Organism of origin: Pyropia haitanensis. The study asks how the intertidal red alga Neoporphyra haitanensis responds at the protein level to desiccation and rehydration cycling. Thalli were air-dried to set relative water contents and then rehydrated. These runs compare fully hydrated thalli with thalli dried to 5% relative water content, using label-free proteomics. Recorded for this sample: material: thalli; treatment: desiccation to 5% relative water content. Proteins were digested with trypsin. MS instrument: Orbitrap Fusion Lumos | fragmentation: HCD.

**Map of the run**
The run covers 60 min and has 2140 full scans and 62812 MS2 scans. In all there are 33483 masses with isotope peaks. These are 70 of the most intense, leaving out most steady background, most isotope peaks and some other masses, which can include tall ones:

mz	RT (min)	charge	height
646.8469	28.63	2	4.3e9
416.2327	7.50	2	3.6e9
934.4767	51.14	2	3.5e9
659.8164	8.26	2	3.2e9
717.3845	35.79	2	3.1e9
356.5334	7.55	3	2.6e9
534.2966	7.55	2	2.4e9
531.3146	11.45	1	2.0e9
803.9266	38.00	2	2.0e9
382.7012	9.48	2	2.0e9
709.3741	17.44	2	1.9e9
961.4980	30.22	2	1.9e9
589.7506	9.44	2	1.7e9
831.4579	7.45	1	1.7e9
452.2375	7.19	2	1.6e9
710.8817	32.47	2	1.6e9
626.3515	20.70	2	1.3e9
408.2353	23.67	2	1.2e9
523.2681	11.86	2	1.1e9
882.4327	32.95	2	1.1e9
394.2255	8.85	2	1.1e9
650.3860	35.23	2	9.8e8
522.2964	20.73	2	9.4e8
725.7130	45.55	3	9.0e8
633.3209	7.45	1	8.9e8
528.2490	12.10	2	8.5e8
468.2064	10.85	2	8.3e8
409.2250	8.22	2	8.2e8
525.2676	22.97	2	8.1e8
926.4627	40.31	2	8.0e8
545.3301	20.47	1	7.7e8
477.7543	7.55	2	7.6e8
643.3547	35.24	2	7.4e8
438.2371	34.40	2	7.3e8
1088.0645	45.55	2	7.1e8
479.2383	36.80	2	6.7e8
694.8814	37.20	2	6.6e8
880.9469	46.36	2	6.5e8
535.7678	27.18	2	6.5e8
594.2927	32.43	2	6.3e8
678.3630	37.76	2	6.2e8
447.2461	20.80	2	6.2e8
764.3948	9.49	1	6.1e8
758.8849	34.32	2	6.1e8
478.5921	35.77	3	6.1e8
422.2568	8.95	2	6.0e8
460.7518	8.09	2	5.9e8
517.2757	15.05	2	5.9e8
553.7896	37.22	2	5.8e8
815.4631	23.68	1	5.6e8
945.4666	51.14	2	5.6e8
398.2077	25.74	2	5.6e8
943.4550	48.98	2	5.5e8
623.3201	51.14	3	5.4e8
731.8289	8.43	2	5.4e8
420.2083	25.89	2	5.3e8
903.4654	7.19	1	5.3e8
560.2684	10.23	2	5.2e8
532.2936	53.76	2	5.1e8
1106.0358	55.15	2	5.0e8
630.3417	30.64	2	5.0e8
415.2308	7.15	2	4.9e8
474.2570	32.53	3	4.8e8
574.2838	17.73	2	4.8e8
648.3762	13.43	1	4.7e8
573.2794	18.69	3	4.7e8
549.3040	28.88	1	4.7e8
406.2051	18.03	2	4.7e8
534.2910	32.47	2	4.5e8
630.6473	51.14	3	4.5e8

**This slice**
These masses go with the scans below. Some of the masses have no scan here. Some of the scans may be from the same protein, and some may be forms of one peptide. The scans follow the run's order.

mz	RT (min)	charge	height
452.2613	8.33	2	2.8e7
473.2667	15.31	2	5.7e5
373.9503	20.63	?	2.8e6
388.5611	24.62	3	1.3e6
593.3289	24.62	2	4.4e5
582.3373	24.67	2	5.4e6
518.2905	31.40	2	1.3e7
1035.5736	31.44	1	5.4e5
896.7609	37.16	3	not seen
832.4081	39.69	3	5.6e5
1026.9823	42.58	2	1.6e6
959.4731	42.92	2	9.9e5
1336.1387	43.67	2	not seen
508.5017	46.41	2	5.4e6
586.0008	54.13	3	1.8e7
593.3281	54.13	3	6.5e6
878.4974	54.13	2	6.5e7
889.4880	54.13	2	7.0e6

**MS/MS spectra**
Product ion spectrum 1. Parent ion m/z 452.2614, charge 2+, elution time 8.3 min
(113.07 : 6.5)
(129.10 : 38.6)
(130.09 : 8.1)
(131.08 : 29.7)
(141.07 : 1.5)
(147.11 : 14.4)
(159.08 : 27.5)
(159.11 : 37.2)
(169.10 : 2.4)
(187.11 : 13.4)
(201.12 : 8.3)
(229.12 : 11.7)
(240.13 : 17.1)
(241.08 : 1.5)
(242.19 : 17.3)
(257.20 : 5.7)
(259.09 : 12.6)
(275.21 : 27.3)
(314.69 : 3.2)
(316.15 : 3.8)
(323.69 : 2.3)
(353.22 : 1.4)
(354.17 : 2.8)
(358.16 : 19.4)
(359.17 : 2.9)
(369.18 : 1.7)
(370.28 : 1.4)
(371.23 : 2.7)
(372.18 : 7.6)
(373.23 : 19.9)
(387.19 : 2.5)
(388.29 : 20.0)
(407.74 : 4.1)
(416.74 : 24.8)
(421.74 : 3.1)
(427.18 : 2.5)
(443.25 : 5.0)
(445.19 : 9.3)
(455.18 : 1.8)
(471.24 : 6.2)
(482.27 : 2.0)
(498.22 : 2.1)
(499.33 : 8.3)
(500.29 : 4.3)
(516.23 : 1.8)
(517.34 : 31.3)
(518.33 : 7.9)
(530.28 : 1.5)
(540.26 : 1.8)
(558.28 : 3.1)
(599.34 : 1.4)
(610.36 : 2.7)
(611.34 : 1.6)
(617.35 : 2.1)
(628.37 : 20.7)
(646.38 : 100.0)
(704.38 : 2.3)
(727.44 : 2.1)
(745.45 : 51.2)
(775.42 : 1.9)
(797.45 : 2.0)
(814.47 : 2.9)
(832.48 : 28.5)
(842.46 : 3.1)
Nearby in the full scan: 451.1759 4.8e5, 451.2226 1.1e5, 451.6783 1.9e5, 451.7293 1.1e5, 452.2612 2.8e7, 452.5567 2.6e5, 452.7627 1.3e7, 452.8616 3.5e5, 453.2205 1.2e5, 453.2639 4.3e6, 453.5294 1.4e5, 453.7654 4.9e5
Peak annotations: 147.11 (y1 +K) | 275.21 (y2 +K) | 388.29 (y3 +L) | 517.34 (y4 +E) | 646.38 (y5 +E) | 323.69 (y5 2+) | 745.45 (y6 +V) | 373.23 (y6 2+) | 832.48 (y7 +S) | 416.74 (y7 2+) | 159.08 (b2 +AS) | 387.19 (b4 +VE) | 516.23 (b5 +E) | 129.10 (y1-H2O) | 130.09 (y1-NH3) | 257.20 (y2-H2O) | 370.28 (y3-H2O) | 499.33 (y4-H2O) | 628.37 (y5-H2O) | 314.69 (y5-H2O 2+) | 727.44 (y6-H2O) | 814.47 (y7-H2O) | 407.74 (y7-H2O 2+) | 141.07 (b2-H2O) | 240.13 (b3-H2O) | 369.18 (b4-H2O) | 498.22 (b5-H2O) | 131.08 (a2) | 443.25 (precursor-H2O 2+) | 159.11 (int. SV-CO) | 169.10 (int. SV-H2O) | 187.11 (int. SV) | 201.12 (int. VE-CO) | 229.12 (int. VE) | 241.08 (int. EE-H2O) | 242.19 (int. LK) | 259.09 (int. EE) | 316.15 (int. SVE) | 353.22 (int. ELK-H2O) | 354.17 (int. EEL-H2O) | 358.16 (int. VEE) | 371.23 (int. ELK) | 372.18 (int. EEL) | 445.19 (int. SVEE) | 471.24 (int. VEEL)
Matches:
* ASVEELKK - very strong, 99%

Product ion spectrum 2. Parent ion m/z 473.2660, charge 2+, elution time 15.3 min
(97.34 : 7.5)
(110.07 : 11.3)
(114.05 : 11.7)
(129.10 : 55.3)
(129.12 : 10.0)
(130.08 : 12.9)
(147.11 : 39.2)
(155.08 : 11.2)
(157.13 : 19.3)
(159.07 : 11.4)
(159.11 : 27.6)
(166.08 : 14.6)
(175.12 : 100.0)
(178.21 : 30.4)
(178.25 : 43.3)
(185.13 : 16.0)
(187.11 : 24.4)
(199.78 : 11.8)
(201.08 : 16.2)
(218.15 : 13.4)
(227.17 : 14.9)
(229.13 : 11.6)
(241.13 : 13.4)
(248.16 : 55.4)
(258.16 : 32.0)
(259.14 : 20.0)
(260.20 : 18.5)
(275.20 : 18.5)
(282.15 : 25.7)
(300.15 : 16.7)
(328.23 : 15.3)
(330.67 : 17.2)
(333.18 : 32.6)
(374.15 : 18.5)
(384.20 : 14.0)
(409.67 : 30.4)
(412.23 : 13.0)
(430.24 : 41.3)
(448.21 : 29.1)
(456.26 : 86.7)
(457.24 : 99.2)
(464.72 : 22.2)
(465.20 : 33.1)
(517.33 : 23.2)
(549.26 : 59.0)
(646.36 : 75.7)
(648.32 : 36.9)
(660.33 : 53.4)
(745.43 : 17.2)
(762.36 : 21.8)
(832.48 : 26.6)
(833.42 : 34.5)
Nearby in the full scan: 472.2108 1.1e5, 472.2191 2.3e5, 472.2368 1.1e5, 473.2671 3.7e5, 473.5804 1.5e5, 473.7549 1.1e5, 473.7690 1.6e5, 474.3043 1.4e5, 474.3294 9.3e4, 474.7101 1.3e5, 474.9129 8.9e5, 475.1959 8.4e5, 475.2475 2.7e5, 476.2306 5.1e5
Compared with scan 1, the neutral mass is about 42.01 Da heavier. The peaks in common include scan 1's y1, y2, y4, y5 and y7. Moved by the same mass: that scan's b2 to 201.08.
Peak annotations: 147.11 (y1 +K) | 275.20 (y2 +K) | 517.33 (y4 +EL) | 646.36 (y5 +E) | 745.43 (y6 +V) | 832.48 (y7 +S) | 114.05 (b1 +[+42.0106]-A) | 201.08 (b2 +S) | 300.15 (b3 +V) | 129.10 (y1-H2O) | 130.08 (y1-NH3) | 282.15 (b3-H2O)
Matches:
* [+42.0106]-ASVEELKK - very strong, 99%

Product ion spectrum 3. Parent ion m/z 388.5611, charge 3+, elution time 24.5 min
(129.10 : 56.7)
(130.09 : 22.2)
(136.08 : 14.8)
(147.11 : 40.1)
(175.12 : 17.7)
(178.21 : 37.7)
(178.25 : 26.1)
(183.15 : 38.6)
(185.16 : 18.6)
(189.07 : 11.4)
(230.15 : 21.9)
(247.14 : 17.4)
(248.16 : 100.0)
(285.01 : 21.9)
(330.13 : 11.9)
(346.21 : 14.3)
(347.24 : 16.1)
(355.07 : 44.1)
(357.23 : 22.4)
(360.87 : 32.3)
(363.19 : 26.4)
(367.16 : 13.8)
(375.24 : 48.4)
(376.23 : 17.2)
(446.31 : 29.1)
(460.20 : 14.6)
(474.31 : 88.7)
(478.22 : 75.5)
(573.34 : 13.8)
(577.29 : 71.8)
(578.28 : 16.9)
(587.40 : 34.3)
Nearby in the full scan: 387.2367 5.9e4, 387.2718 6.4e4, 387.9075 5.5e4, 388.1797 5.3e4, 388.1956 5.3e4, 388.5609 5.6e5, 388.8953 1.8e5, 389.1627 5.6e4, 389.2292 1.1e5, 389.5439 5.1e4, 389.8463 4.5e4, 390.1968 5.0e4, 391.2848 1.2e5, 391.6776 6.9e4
Peak annotations: 147.11 (y1 +K) | 248.16 (y2 +T) | 363.19 (y3 +D) | 478.22 (y4 +D) | 577.29 (y5 +V) | 375.24 (b3 +KFV) | 474.31 (b4 +V) | 587.40 (b5 +I) | 129.10 (y1-H2O) | 130.09 (y1-NH3) | 230.15 (y2-H2O) | 460.20 (y4-H2O) | 357.23 (b3-H2O) | 347.24 (a3) | 330.13 (int. VDD) | 346.21 (int. FVV)
Matches:
* KFVVIVDDTK - very strong, 99%

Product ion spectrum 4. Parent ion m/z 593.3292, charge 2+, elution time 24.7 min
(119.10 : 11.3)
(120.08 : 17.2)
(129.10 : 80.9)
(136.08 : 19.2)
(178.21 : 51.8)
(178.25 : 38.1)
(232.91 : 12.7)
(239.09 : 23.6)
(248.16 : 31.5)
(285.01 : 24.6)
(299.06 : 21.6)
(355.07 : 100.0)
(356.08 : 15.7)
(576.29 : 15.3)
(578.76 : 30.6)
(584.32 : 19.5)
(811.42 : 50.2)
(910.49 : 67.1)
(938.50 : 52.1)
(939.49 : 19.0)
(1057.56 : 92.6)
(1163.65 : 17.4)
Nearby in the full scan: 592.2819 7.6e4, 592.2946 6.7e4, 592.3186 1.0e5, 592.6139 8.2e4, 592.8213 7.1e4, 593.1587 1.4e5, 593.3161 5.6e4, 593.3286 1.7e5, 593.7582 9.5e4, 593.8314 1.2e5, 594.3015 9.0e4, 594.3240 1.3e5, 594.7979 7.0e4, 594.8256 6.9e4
Peak annotations: 248.16 (y2 +TK) | 811.42 (y7) | 910.49 (y8 +V) | 1057.56 (y9 +F) | 938.50 (b8) | 129.10 (y1-H2O) | 584.32 (precursor-H2O 2+) | 120.08 (imm F)
Matches:
* KFVVIVDDTK plus a sodium ion in place of a proton (+21.982 Da), site not determined - weak, 40%
* other - weak, 60%

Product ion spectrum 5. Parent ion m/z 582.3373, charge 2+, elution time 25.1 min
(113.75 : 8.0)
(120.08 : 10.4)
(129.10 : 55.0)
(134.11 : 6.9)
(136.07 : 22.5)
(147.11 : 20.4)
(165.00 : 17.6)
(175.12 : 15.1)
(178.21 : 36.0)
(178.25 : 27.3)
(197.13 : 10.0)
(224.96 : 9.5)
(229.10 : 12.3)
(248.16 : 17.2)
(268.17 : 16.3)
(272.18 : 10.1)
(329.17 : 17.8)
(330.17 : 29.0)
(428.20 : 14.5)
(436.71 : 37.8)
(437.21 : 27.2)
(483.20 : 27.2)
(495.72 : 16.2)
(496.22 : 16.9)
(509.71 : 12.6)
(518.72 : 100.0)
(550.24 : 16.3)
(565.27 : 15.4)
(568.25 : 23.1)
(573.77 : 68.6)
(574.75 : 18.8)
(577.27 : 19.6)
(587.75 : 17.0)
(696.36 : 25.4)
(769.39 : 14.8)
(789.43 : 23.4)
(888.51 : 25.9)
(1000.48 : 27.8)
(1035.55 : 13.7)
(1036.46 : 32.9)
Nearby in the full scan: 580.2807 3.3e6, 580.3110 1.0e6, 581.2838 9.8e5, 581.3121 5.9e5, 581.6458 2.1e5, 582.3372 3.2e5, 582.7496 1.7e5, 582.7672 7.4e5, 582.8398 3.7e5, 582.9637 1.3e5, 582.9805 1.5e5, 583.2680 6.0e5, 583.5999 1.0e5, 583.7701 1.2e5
Peak annotations: 147.11 (y1 +K) | 248.16 (y2 +T) | 577.27 (y5 +VDD) | 789.43 (y7 +VI) | 888.51 (y8 +V) | 1035.55 (y9 +F) | 129.10 (y1-H2O) | 120.08 (imm F)
Matches:
* KFVVIVDDTK - strong, 90%

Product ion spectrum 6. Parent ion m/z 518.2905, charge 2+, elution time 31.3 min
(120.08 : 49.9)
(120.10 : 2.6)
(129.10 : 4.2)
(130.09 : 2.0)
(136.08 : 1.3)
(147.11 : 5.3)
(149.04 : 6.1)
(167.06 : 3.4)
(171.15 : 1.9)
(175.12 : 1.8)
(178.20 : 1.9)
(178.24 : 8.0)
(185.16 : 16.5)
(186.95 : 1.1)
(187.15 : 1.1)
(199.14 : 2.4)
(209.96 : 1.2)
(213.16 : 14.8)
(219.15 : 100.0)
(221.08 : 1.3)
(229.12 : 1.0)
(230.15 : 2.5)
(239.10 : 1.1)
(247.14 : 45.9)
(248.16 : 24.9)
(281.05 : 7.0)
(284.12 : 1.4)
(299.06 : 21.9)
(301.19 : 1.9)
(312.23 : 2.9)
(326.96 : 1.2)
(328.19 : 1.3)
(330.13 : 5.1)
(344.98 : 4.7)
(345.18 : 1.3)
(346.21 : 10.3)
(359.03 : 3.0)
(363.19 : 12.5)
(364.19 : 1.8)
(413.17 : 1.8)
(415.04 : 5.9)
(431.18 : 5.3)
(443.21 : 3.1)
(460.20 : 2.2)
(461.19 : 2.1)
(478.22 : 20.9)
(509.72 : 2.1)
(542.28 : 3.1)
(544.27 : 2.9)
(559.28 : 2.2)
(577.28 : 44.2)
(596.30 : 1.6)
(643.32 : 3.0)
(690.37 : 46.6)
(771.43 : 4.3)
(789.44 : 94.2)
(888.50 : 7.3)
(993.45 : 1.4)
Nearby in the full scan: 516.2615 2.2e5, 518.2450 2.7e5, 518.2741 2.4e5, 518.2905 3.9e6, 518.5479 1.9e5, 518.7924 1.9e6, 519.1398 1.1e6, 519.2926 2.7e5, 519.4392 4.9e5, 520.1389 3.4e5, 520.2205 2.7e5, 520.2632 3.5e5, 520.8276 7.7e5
Compared with scan 5, the neutral mass is about 128.09 Da lighter. Recurring here: that scan's y1, y2, y5, y7 and y8.
Peak annotations: 147.11 (y1 +K) | 248.16 (y2 +T) | 363.19 (y3 +D) | 478.22 (y4 +D) | 577.28 (y5 +V) | 690.37 (y6 +I) | 789.44 (y7 +V) | 888.50 (y8 +V) | 247.14 (b2 +FV) | 346.21 (b3 +V) | 129.10 (y1-H2O) | 130.09 (y1-NH3) | 230.15 (y2-H2O) | 345.18 (y3-H2O) | 460.20 (y4-H2O) | 771.43 (y7-H2O) | 219.15 (a2) | 171.15 (int. VV-CO) | 185.16 (int. VI-CO) | 199.14 (int. VV) | 213.16 (int. VI) | 312.23 (int. VVI) | 330.13 (int. VDD) | 431.18 (int. VDDT) | 443.21 (int. IVDD) | 120.08 (imm F)
Matches:
* FVVIVDDTK - very strong, 99%

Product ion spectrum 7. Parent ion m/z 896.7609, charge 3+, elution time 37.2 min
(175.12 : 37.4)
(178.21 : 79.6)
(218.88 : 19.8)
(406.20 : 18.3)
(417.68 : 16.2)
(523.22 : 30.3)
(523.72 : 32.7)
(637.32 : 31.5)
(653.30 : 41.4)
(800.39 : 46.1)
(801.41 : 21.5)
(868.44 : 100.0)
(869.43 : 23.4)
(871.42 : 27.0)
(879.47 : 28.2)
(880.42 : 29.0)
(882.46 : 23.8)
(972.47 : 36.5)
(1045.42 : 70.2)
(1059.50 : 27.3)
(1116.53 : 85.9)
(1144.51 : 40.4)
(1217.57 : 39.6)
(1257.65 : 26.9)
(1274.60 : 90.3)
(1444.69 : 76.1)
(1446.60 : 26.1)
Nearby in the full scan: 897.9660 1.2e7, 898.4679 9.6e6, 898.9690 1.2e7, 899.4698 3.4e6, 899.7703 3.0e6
Peak annotations: 175.12 (y1 +R) | 637.32 (y5) | 800.39 (y6 +Y) | 871.42 (y7 +A) | 972.47 (y8 +T) | 1059.50 (y9 +S) | 1116.53 (y10 +G) | 1217.57 (y11 +T) | 1274.60 (y12 +G) | 1444.69 (y14 +GL) | 653.30 (b6) | 1045.42 (b10) | 523.22 (b10 2+) | 1144.51 (b11 +V) | 523.72 (b10 2+ 13C)
Matches:
* SVDDHVTSGM[+15.9949]VVGLGTGSTAYYAVER at M+1 - very strong, 98%

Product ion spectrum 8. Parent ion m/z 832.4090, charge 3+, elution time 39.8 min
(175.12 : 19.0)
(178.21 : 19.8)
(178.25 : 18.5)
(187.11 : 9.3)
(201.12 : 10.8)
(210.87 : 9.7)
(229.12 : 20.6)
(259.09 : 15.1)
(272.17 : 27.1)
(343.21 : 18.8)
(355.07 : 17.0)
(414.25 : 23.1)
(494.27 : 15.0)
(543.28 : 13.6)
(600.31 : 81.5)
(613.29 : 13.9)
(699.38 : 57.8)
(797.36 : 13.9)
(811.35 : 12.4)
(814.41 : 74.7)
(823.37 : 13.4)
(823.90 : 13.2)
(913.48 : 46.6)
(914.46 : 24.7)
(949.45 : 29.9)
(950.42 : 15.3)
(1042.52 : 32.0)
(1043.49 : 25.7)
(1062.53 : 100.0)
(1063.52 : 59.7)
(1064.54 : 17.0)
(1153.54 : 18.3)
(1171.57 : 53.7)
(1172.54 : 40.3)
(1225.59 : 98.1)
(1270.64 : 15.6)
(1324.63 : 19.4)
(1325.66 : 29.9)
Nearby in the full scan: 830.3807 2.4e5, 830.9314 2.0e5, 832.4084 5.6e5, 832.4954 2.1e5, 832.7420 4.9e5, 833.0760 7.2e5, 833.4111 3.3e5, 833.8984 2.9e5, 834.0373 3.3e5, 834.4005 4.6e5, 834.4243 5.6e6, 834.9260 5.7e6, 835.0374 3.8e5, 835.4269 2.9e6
Peak annotations: 175.12 (y1 +R) | 272.17 (y2 +P) | 343.21 (y3 +A) | 414.25 (y4 +A) | 543.28 (y5 +E) | 600.31 (y6 +G) | 699.38 (y7 +V) | 814.41 (y8 +D) | 913.48 (y9 +V) | 1042.52 (y10 +E) | 1171.57 (y11 +E) | 1270.64 (y12 +V) | 187.11 (b2 +SV) | 494.27 (b5 +AVH) | 949.45 (b10) | 1062.53 (b11 +L) | 1225.59 (b12 +Y) | 613.29 (b12 2+) | 1153.54 (y11-H2O)
Matches:
* SVAVHPDADGLYVEEVDVGEAAPR - very strong, 99%

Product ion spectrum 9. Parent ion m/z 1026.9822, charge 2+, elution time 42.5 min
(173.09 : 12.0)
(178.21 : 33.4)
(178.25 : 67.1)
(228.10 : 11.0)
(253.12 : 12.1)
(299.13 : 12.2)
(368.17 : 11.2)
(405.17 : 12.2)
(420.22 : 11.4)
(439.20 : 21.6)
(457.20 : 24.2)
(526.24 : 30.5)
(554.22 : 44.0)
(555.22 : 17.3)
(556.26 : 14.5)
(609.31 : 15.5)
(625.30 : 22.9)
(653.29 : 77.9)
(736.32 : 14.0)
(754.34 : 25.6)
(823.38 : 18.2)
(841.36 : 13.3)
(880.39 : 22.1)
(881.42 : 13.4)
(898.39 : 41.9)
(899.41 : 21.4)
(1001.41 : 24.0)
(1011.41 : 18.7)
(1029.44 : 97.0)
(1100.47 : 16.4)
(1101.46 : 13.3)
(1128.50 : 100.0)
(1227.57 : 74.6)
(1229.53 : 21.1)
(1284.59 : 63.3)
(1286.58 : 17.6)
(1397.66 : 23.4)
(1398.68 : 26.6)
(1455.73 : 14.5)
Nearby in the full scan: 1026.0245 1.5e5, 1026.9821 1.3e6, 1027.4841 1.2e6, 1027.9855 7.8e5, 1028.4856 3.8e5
Peak annotations: 253.12 (y2 +AY) | 554.22 (b5) | 653.29 (b6 +V) | 754.34 (b7 +T) | 898.39 (b9 +SG) | 1029.44 (b10 +M) | 1128.50 (b11 +V) | 1227.57 (b12 +V) | 1284.59 (b13 +G) | 880.39 (b9-H2O) | 625.30 (a6) | 173.09 (int. TA)
Matches:
* SVDDHVTSGMVVGLGTGSTAY - very strong, 99%

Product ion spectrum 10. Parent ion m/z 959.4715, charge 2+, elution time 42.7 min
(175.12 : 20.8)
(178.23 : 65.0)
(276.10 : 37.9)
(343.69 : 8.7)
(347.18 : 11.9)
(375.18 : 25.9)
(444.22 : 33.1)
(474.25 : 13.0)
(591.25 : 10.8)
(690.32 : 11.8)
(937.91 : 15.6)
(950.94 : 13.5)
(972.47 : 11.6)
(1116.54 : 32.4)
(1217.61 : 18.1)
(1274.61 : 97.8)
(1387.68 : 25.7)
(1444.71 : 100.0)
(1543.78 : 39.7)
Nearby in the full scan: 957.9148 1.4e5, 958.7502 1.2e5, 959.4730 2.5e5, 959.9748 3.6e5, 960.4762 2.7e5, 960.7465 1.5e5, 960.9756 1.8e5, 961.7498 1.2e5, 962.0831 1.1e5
Peak annotations: 175.12 (y1 +R) | 1116.54 (y10) | 1274.61 (y12 +GT) | 1387.68 (y13 +L) | 1444.71 (y14 +G) | 1543.78 (y15 +V) | 276.10 (b3 +SGM) | 375.18 (b4 +V) | 347.18 (a4)
Matches:
* SGMVVGLGTGSTAYYAVER - strong, 90%

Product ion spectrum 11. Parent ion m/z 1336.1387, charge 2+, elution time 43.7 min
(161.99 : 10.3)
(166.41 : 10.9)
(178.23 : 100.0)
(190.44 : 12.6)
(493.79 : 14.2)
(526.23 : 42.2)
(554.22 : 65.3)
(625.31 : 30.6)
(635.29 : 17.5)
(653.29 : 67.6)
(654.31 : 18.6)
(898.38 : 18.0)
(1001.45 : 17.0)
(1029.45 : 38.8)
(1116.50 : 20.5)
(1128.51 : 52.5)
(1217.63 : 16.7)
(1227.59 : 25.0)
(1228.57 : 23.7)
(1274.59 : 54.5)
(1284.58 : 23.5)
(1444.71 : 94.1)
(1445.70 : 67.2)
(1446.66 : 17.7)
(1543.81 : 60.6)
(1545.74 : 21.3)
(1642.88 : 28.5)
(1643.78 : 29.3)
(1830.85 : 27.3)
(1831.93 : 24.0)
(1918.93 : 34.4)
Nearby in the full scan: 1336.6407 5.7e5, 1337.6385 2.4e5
Against scan 9, this peptide measures about 618.31 Da heavier. The peaks in common include scan 9's b5, b6, b9, b10, b11, b12 and b13.
Peak annotations: 1274.59 (y12) | 1444.71 (y14 +GL) | 1543.81 (y15 +V) | 1642.88 (y16 +V) | 554.22 (b5) | 653.29 (b6 +V) | 898.38 (b9 +TSG) | 1029.45 (b10 +M) | 1128.51 (b11 +V) | 1227.59 (b12 +V) | 1284.58 (b13 +G) | 635.29 (b6-H2O) | 526.23 (a5)
Matches:
* SVDDHVTSGMVVGLGTGSTAYYAVER - strong, 90%

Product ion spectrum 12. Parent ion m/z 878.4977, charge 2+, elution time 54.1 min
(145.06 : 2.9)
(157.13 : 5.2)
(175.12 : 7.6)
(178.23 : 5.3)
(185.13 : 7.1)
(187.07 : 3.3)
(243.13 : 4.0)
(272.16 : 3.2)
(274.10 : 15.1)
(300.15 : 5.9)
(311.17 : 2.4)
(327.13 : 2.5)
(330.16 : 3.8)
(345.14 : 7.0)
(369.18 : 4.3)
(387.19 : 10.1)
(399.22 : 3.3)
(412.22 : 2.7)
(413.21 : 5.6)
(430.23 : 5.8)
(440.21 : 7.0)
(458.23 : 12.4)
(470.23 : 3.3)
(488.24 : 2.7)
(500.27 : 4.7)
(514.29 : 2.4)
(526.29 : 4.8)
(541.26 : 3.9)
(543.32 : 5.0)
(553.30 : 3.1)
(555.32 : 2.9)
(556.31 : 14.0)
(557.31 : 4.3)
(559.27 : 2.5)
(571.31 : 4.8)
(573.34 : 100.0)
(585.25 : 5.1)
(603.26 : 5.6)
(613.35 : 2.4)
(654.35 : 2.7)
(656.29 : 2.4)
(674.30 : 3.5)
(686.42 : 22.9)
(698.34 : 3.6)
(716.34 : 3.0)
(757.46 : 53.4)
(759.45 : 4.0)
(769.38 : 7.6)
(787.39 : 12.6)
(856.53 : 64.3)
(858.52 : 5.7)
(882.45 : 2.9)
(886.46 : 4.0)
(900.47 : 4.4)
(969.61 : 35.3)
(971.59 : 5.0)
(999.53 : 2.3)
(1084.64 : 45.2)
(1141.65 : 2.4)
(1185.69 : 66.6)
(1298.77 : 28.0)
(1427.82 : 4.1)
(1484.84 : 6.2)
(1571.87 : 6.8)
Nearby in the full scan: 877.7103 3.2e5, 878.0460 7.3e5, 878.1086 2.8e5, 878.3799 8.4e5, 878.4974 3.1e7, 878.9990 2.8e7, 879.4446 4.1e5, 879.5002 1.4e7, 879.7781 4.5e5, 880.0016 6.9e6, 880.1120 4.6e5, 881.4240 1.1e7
Peak annotations: 175.12 (y1 +R) | 573.34 (y5) | 686.42 (y6 +I) | 757.46 (y7 +A) | 856.53 (y8 +V) | 969.61 (y9 +I) | 1084.64 (y10 +D) | 1185.69 (y11 +T) | 1298.77 (y12 +L) | 1427.82 (y13 +E) | 1484.84 (y14 +G) | 1571.87 (y15 +S) | 185.13 (b2 +LA) | 272.16 (b3 +S) | 458.23 (b5 +GE) | 571.31 (b6 +L) | 787.39 (b8 +TD) | 900.47 (b9 +I) | 999.53 (b10 +V) | 555.32 (y5-H2O) | 556.31 (y5-NH3) | 311.17 (b4-H2O) | 440.21 (b5-H2O) | 553.30 (b6-H2O) | 654.35 (b7-H2O) | 769.38 (b8-H2O) | 882.45 (b9-H2O) | 157.13 (a2) | 430.23 (a5) | 543.32 (a6) | 243.13 (int. EL) | 274.10 (int. SGE) | 330.16 (int. LTD) | 345.14 (int. ASGE) | 387.19 (int. SGEL) | 399.22 (int. DIVA)
Matches:
* LASGELTDIVAIPTSIR - very strong, 99%

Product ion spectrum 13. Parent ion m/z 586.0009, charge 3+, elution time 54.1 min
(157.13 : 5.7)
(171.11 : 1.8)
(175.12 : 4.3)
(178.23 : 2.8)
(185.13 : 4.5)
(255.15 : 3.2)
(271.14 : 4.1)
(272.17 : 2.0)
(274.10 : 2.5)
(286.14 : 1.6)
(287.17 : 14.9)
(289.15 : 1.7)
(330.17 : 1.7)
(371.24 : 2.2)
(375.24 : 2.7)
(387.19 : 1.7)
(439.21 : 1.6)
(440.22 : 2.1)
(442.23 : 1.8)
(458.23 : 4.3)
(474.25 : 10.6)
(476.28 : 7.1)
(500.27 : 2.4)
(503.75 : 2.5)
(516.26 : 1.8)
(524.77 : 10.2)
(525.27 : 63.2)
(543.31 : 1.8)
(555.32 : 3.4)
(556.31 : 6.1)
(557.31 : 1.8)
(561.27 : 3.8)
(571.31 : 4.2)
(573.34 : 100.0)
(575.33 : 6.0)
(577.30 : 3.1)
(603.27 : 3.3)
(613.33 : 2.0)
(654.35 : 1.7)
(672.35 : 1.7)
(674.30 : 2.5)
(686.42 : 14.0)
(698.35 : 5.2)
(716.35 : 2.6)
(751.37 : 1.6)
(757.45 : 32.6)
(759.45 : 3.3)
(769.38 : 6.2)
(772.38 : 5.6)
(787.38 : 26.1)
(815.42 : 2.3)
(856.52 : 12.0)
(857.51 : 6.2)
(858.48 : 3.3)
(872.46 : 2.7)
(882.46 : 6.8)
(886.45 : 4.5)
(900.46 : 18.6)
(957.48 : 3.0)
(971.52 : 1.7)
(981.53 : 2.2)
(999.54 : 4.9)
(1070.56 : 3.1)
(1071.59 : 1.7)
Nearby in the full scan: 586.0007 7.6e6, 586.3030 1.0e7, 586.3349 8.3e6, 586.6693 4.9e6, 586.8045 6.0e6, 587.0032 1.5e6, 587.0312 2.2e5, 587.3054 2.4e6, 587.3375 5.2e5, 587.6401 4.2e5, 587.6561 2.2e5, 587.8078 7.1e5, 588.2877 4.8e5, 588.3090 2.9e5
Same neutral mass as scan 12, in a different charge state and at about the same time. The peaks in common include that scan's b8, b9, b10, y1, y5, y6, y7 and y8.
Peak annotations: 175.12 (y1 +R) | 375.24 (y3 +SI) | 476.28 (y4 +T) | 573.34 (y5 +P) | 287.17 (y5 2+) | 686.42 (y6 +I) | 757.45 (y7 +A) | 856.52 (y8 +V) | 185.13 (b2 +LA) | 272.17 (b3 +S) | 458.23 (b5 +GE) | 571.31 (b6 +L) | 672.35 (b7 +T) | 787.38 (b8 +D) | 900.46 (b9 +I) | 999.54 (b10 +V) | 1070.56 (b11 +A) | 555.32 (y5-H2O) | 556.31 (y5-NH3) | 440.22 (b5-H2O) | 654.35 (b7-H2O) | 769.38 (b8-H2O) | 882.46 (b9-H2O) | 981.53 (b10-H2O) | 157.13 (a2) | 171.11 (int. VA) | 274.10 (int. SGE) | 286.14 (int. PTS) | 330.17 (int. LTD) | 387.19 (int. SGEL)
Matches:
* LASGELTDIVAIPTSIR - very strong, 99%

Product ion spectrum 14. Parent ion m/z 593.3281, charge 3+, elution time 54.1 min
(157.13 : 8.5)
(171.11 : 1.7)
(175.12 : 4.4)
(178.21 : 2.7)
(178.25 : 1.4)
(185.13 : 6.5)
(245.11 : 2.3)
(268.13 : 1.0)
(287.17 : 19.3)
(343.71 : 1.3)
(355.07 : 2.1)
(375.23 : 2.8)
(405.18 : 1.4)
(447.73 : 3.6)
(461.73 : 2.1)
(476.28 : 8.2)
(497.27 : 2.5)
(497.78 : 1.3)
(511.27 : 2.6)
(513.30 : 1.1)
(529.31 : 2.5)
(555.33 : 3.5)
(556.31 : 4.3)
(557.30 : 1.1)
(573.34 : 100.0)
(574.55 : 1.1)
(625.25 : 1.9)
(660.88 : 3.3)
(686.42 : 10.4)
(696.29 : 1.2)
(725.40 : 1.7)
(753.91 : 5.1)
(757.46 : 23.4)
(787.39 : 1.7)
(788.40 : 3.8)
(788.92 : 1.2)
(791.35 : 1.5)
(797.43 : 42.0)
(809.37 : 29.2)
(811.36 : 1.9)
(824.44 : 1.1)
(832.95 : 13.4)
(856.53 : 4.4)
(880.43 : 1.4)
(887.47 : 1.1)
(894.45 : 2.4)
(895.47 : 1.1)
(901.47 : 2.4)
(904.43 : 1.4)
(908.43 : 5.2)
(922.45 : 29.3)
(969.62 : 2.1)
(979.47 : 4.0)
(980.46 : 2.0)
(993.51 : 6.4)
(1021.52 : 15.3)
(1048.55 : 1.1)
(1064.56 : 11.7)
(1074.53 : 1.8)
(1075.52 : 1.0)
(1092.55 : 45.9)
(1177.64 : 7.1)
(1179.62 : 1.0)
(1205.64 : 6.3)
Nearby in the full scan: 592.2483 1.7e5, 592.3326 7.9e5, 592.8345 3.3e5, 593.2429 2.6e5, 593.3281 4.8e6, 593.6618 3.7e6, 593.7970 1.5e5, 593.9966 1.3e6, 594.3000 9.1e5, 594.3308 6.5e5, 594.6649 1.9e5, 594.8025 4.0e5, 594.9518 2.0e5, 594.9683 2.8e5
Compared with scan 13, the neutral mass is about 21.98 Da heavier. Recurring here: that scan's y1, y3, y4, y5, y5 2+, y6, y7 and y8. Moved by the same mass: scan 13's b8 to 809.37, b9 to 922.45, b10 to 1021.52, b11 to 1092.55.
Peak annotations: 175.12 (y1 +R) | 375.23 (y3 +SI) | 476.28 (y4 +T) | 573.34 (y5 +P) | 287.17 (y5 2+) | 686.42 (y6 +I) | 343.71 (y6 2+) | 757.46 (y7 +A) | 856.53 (y8 +V) | 969.62 (y9 +I) | 660.88 (y12 2+ +LTD[+21.9819]) | 725.40 (y13 2+ +E) | 753.91 (y14 2+ +G) | 797.43 (y15 2+ +S) | 832.95 (y16 2+ +A) | 185.13 (b2 +LA) | 809.37 (b8) | 922.45 (b9 +I) | 1021.52 (b10 +V) | 1092.55 (b11 +A) | 1205.64 (b12 +I) | 555.33 (y5-H2O) | 556.31 (y5-NH3) | 824.44 (y16-NH3 2+) | 791.35 (b8-H2O) | 904.43 (b9-H2O) | 1074.53 (b11-H2O) | 157.13 (a2) | 894.45 (a9) | 1064.56 (a11) | 1177.64 (a12) | 171.11 (int. VA)
Matches:
* LASGELTDIVAIPTSIR plus a sodium ion in place of a proton (+21.982 Da), site not determined - strong, 90%

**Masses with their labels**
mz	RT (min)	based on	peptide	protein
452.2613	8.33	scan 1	ASVEELKK	Uncharacterized protein (A0ACC3C727)
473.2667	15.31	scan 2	[+42.0106]-ASVEELKK	Uncharacterized protein (A0ACC3C727)
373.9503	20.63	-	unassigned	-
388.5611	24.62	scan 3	KFVVIVDDTK	Uncharacterized protein (A0ACC3C727)
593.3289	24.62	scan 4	KFVVIVDDTK with a sodium ion in place of a proton (+21.982 Da) (unlocalised) (only a guess)	Uncharacterized protein (A0ACC3C727), if the peptide is right
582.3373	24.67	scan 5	KFVVIVDDTK	Uncharacterized protein (A0ACC3C727)
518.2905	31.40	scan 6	FVVIVDDTK	Uncharacterized protein (A0ACC3C727)
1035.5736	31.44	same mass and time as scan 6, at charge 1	FVVIVDDTK	Uncharacterized protein (A0ACC3C727)
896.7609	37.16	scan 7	SVDDHVTSGM[+15.9949]VVGLGTGSTAYYAVER at M+1	Uncharacterized protein (A0ACC3C727)
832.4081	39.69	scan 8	SVAVHPDADGLYVEEVDVGEAAPR	Uncharacterized protein (A0ACC3C727)
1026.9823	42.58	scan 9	SVDDHVTSGMVVGLGTGSTAY	Uncharacterized protein (A0ACC3C727)
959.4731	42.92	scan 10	SGMVVGLGTGSTAYYAVER	Uncharacterized protein (A0ACC3C727)
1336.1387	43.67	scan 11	SVDDHVTSGMVVGLGTGSTAYYAVER	Uncharacterized protein (A0ACC3C727)
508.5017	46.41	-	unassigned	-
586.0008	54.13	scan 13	LASGELTDIVAIPTSIR	Uncharacterized protein (A0ACC3C727)
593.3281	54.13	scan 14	LASGELTDIVAIPTSIR plus a sodium ion in place of a proton (+21.982 Da), site not determined	Uncharacterized protein (A0ACC3C727)
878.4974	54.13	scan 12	LASGELTDIVAIPTSIR	Uncharacterized protein (A0ACC3C727)
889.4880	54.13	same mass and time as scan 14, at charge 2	LASGELTDIVAIPTSIR with a sodium ion in place of a proton (+21.982 Da); the site is not settled	Uncharacterized protein (A0ACC3C727)

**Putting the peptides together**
- Scans 1, 2, 3, 5, 6, 7, 8, 9, 10, 11, 12, 13 and 14: 8 peptides of Uncharacterized protein (I4F81_008456, A0ACC3C727, Pyropia yezoensis). These scans cover residues 2-9, 15-40, 45-61, 118-127 and 444-467 of its 600 residues. Scan 4 may belong here too.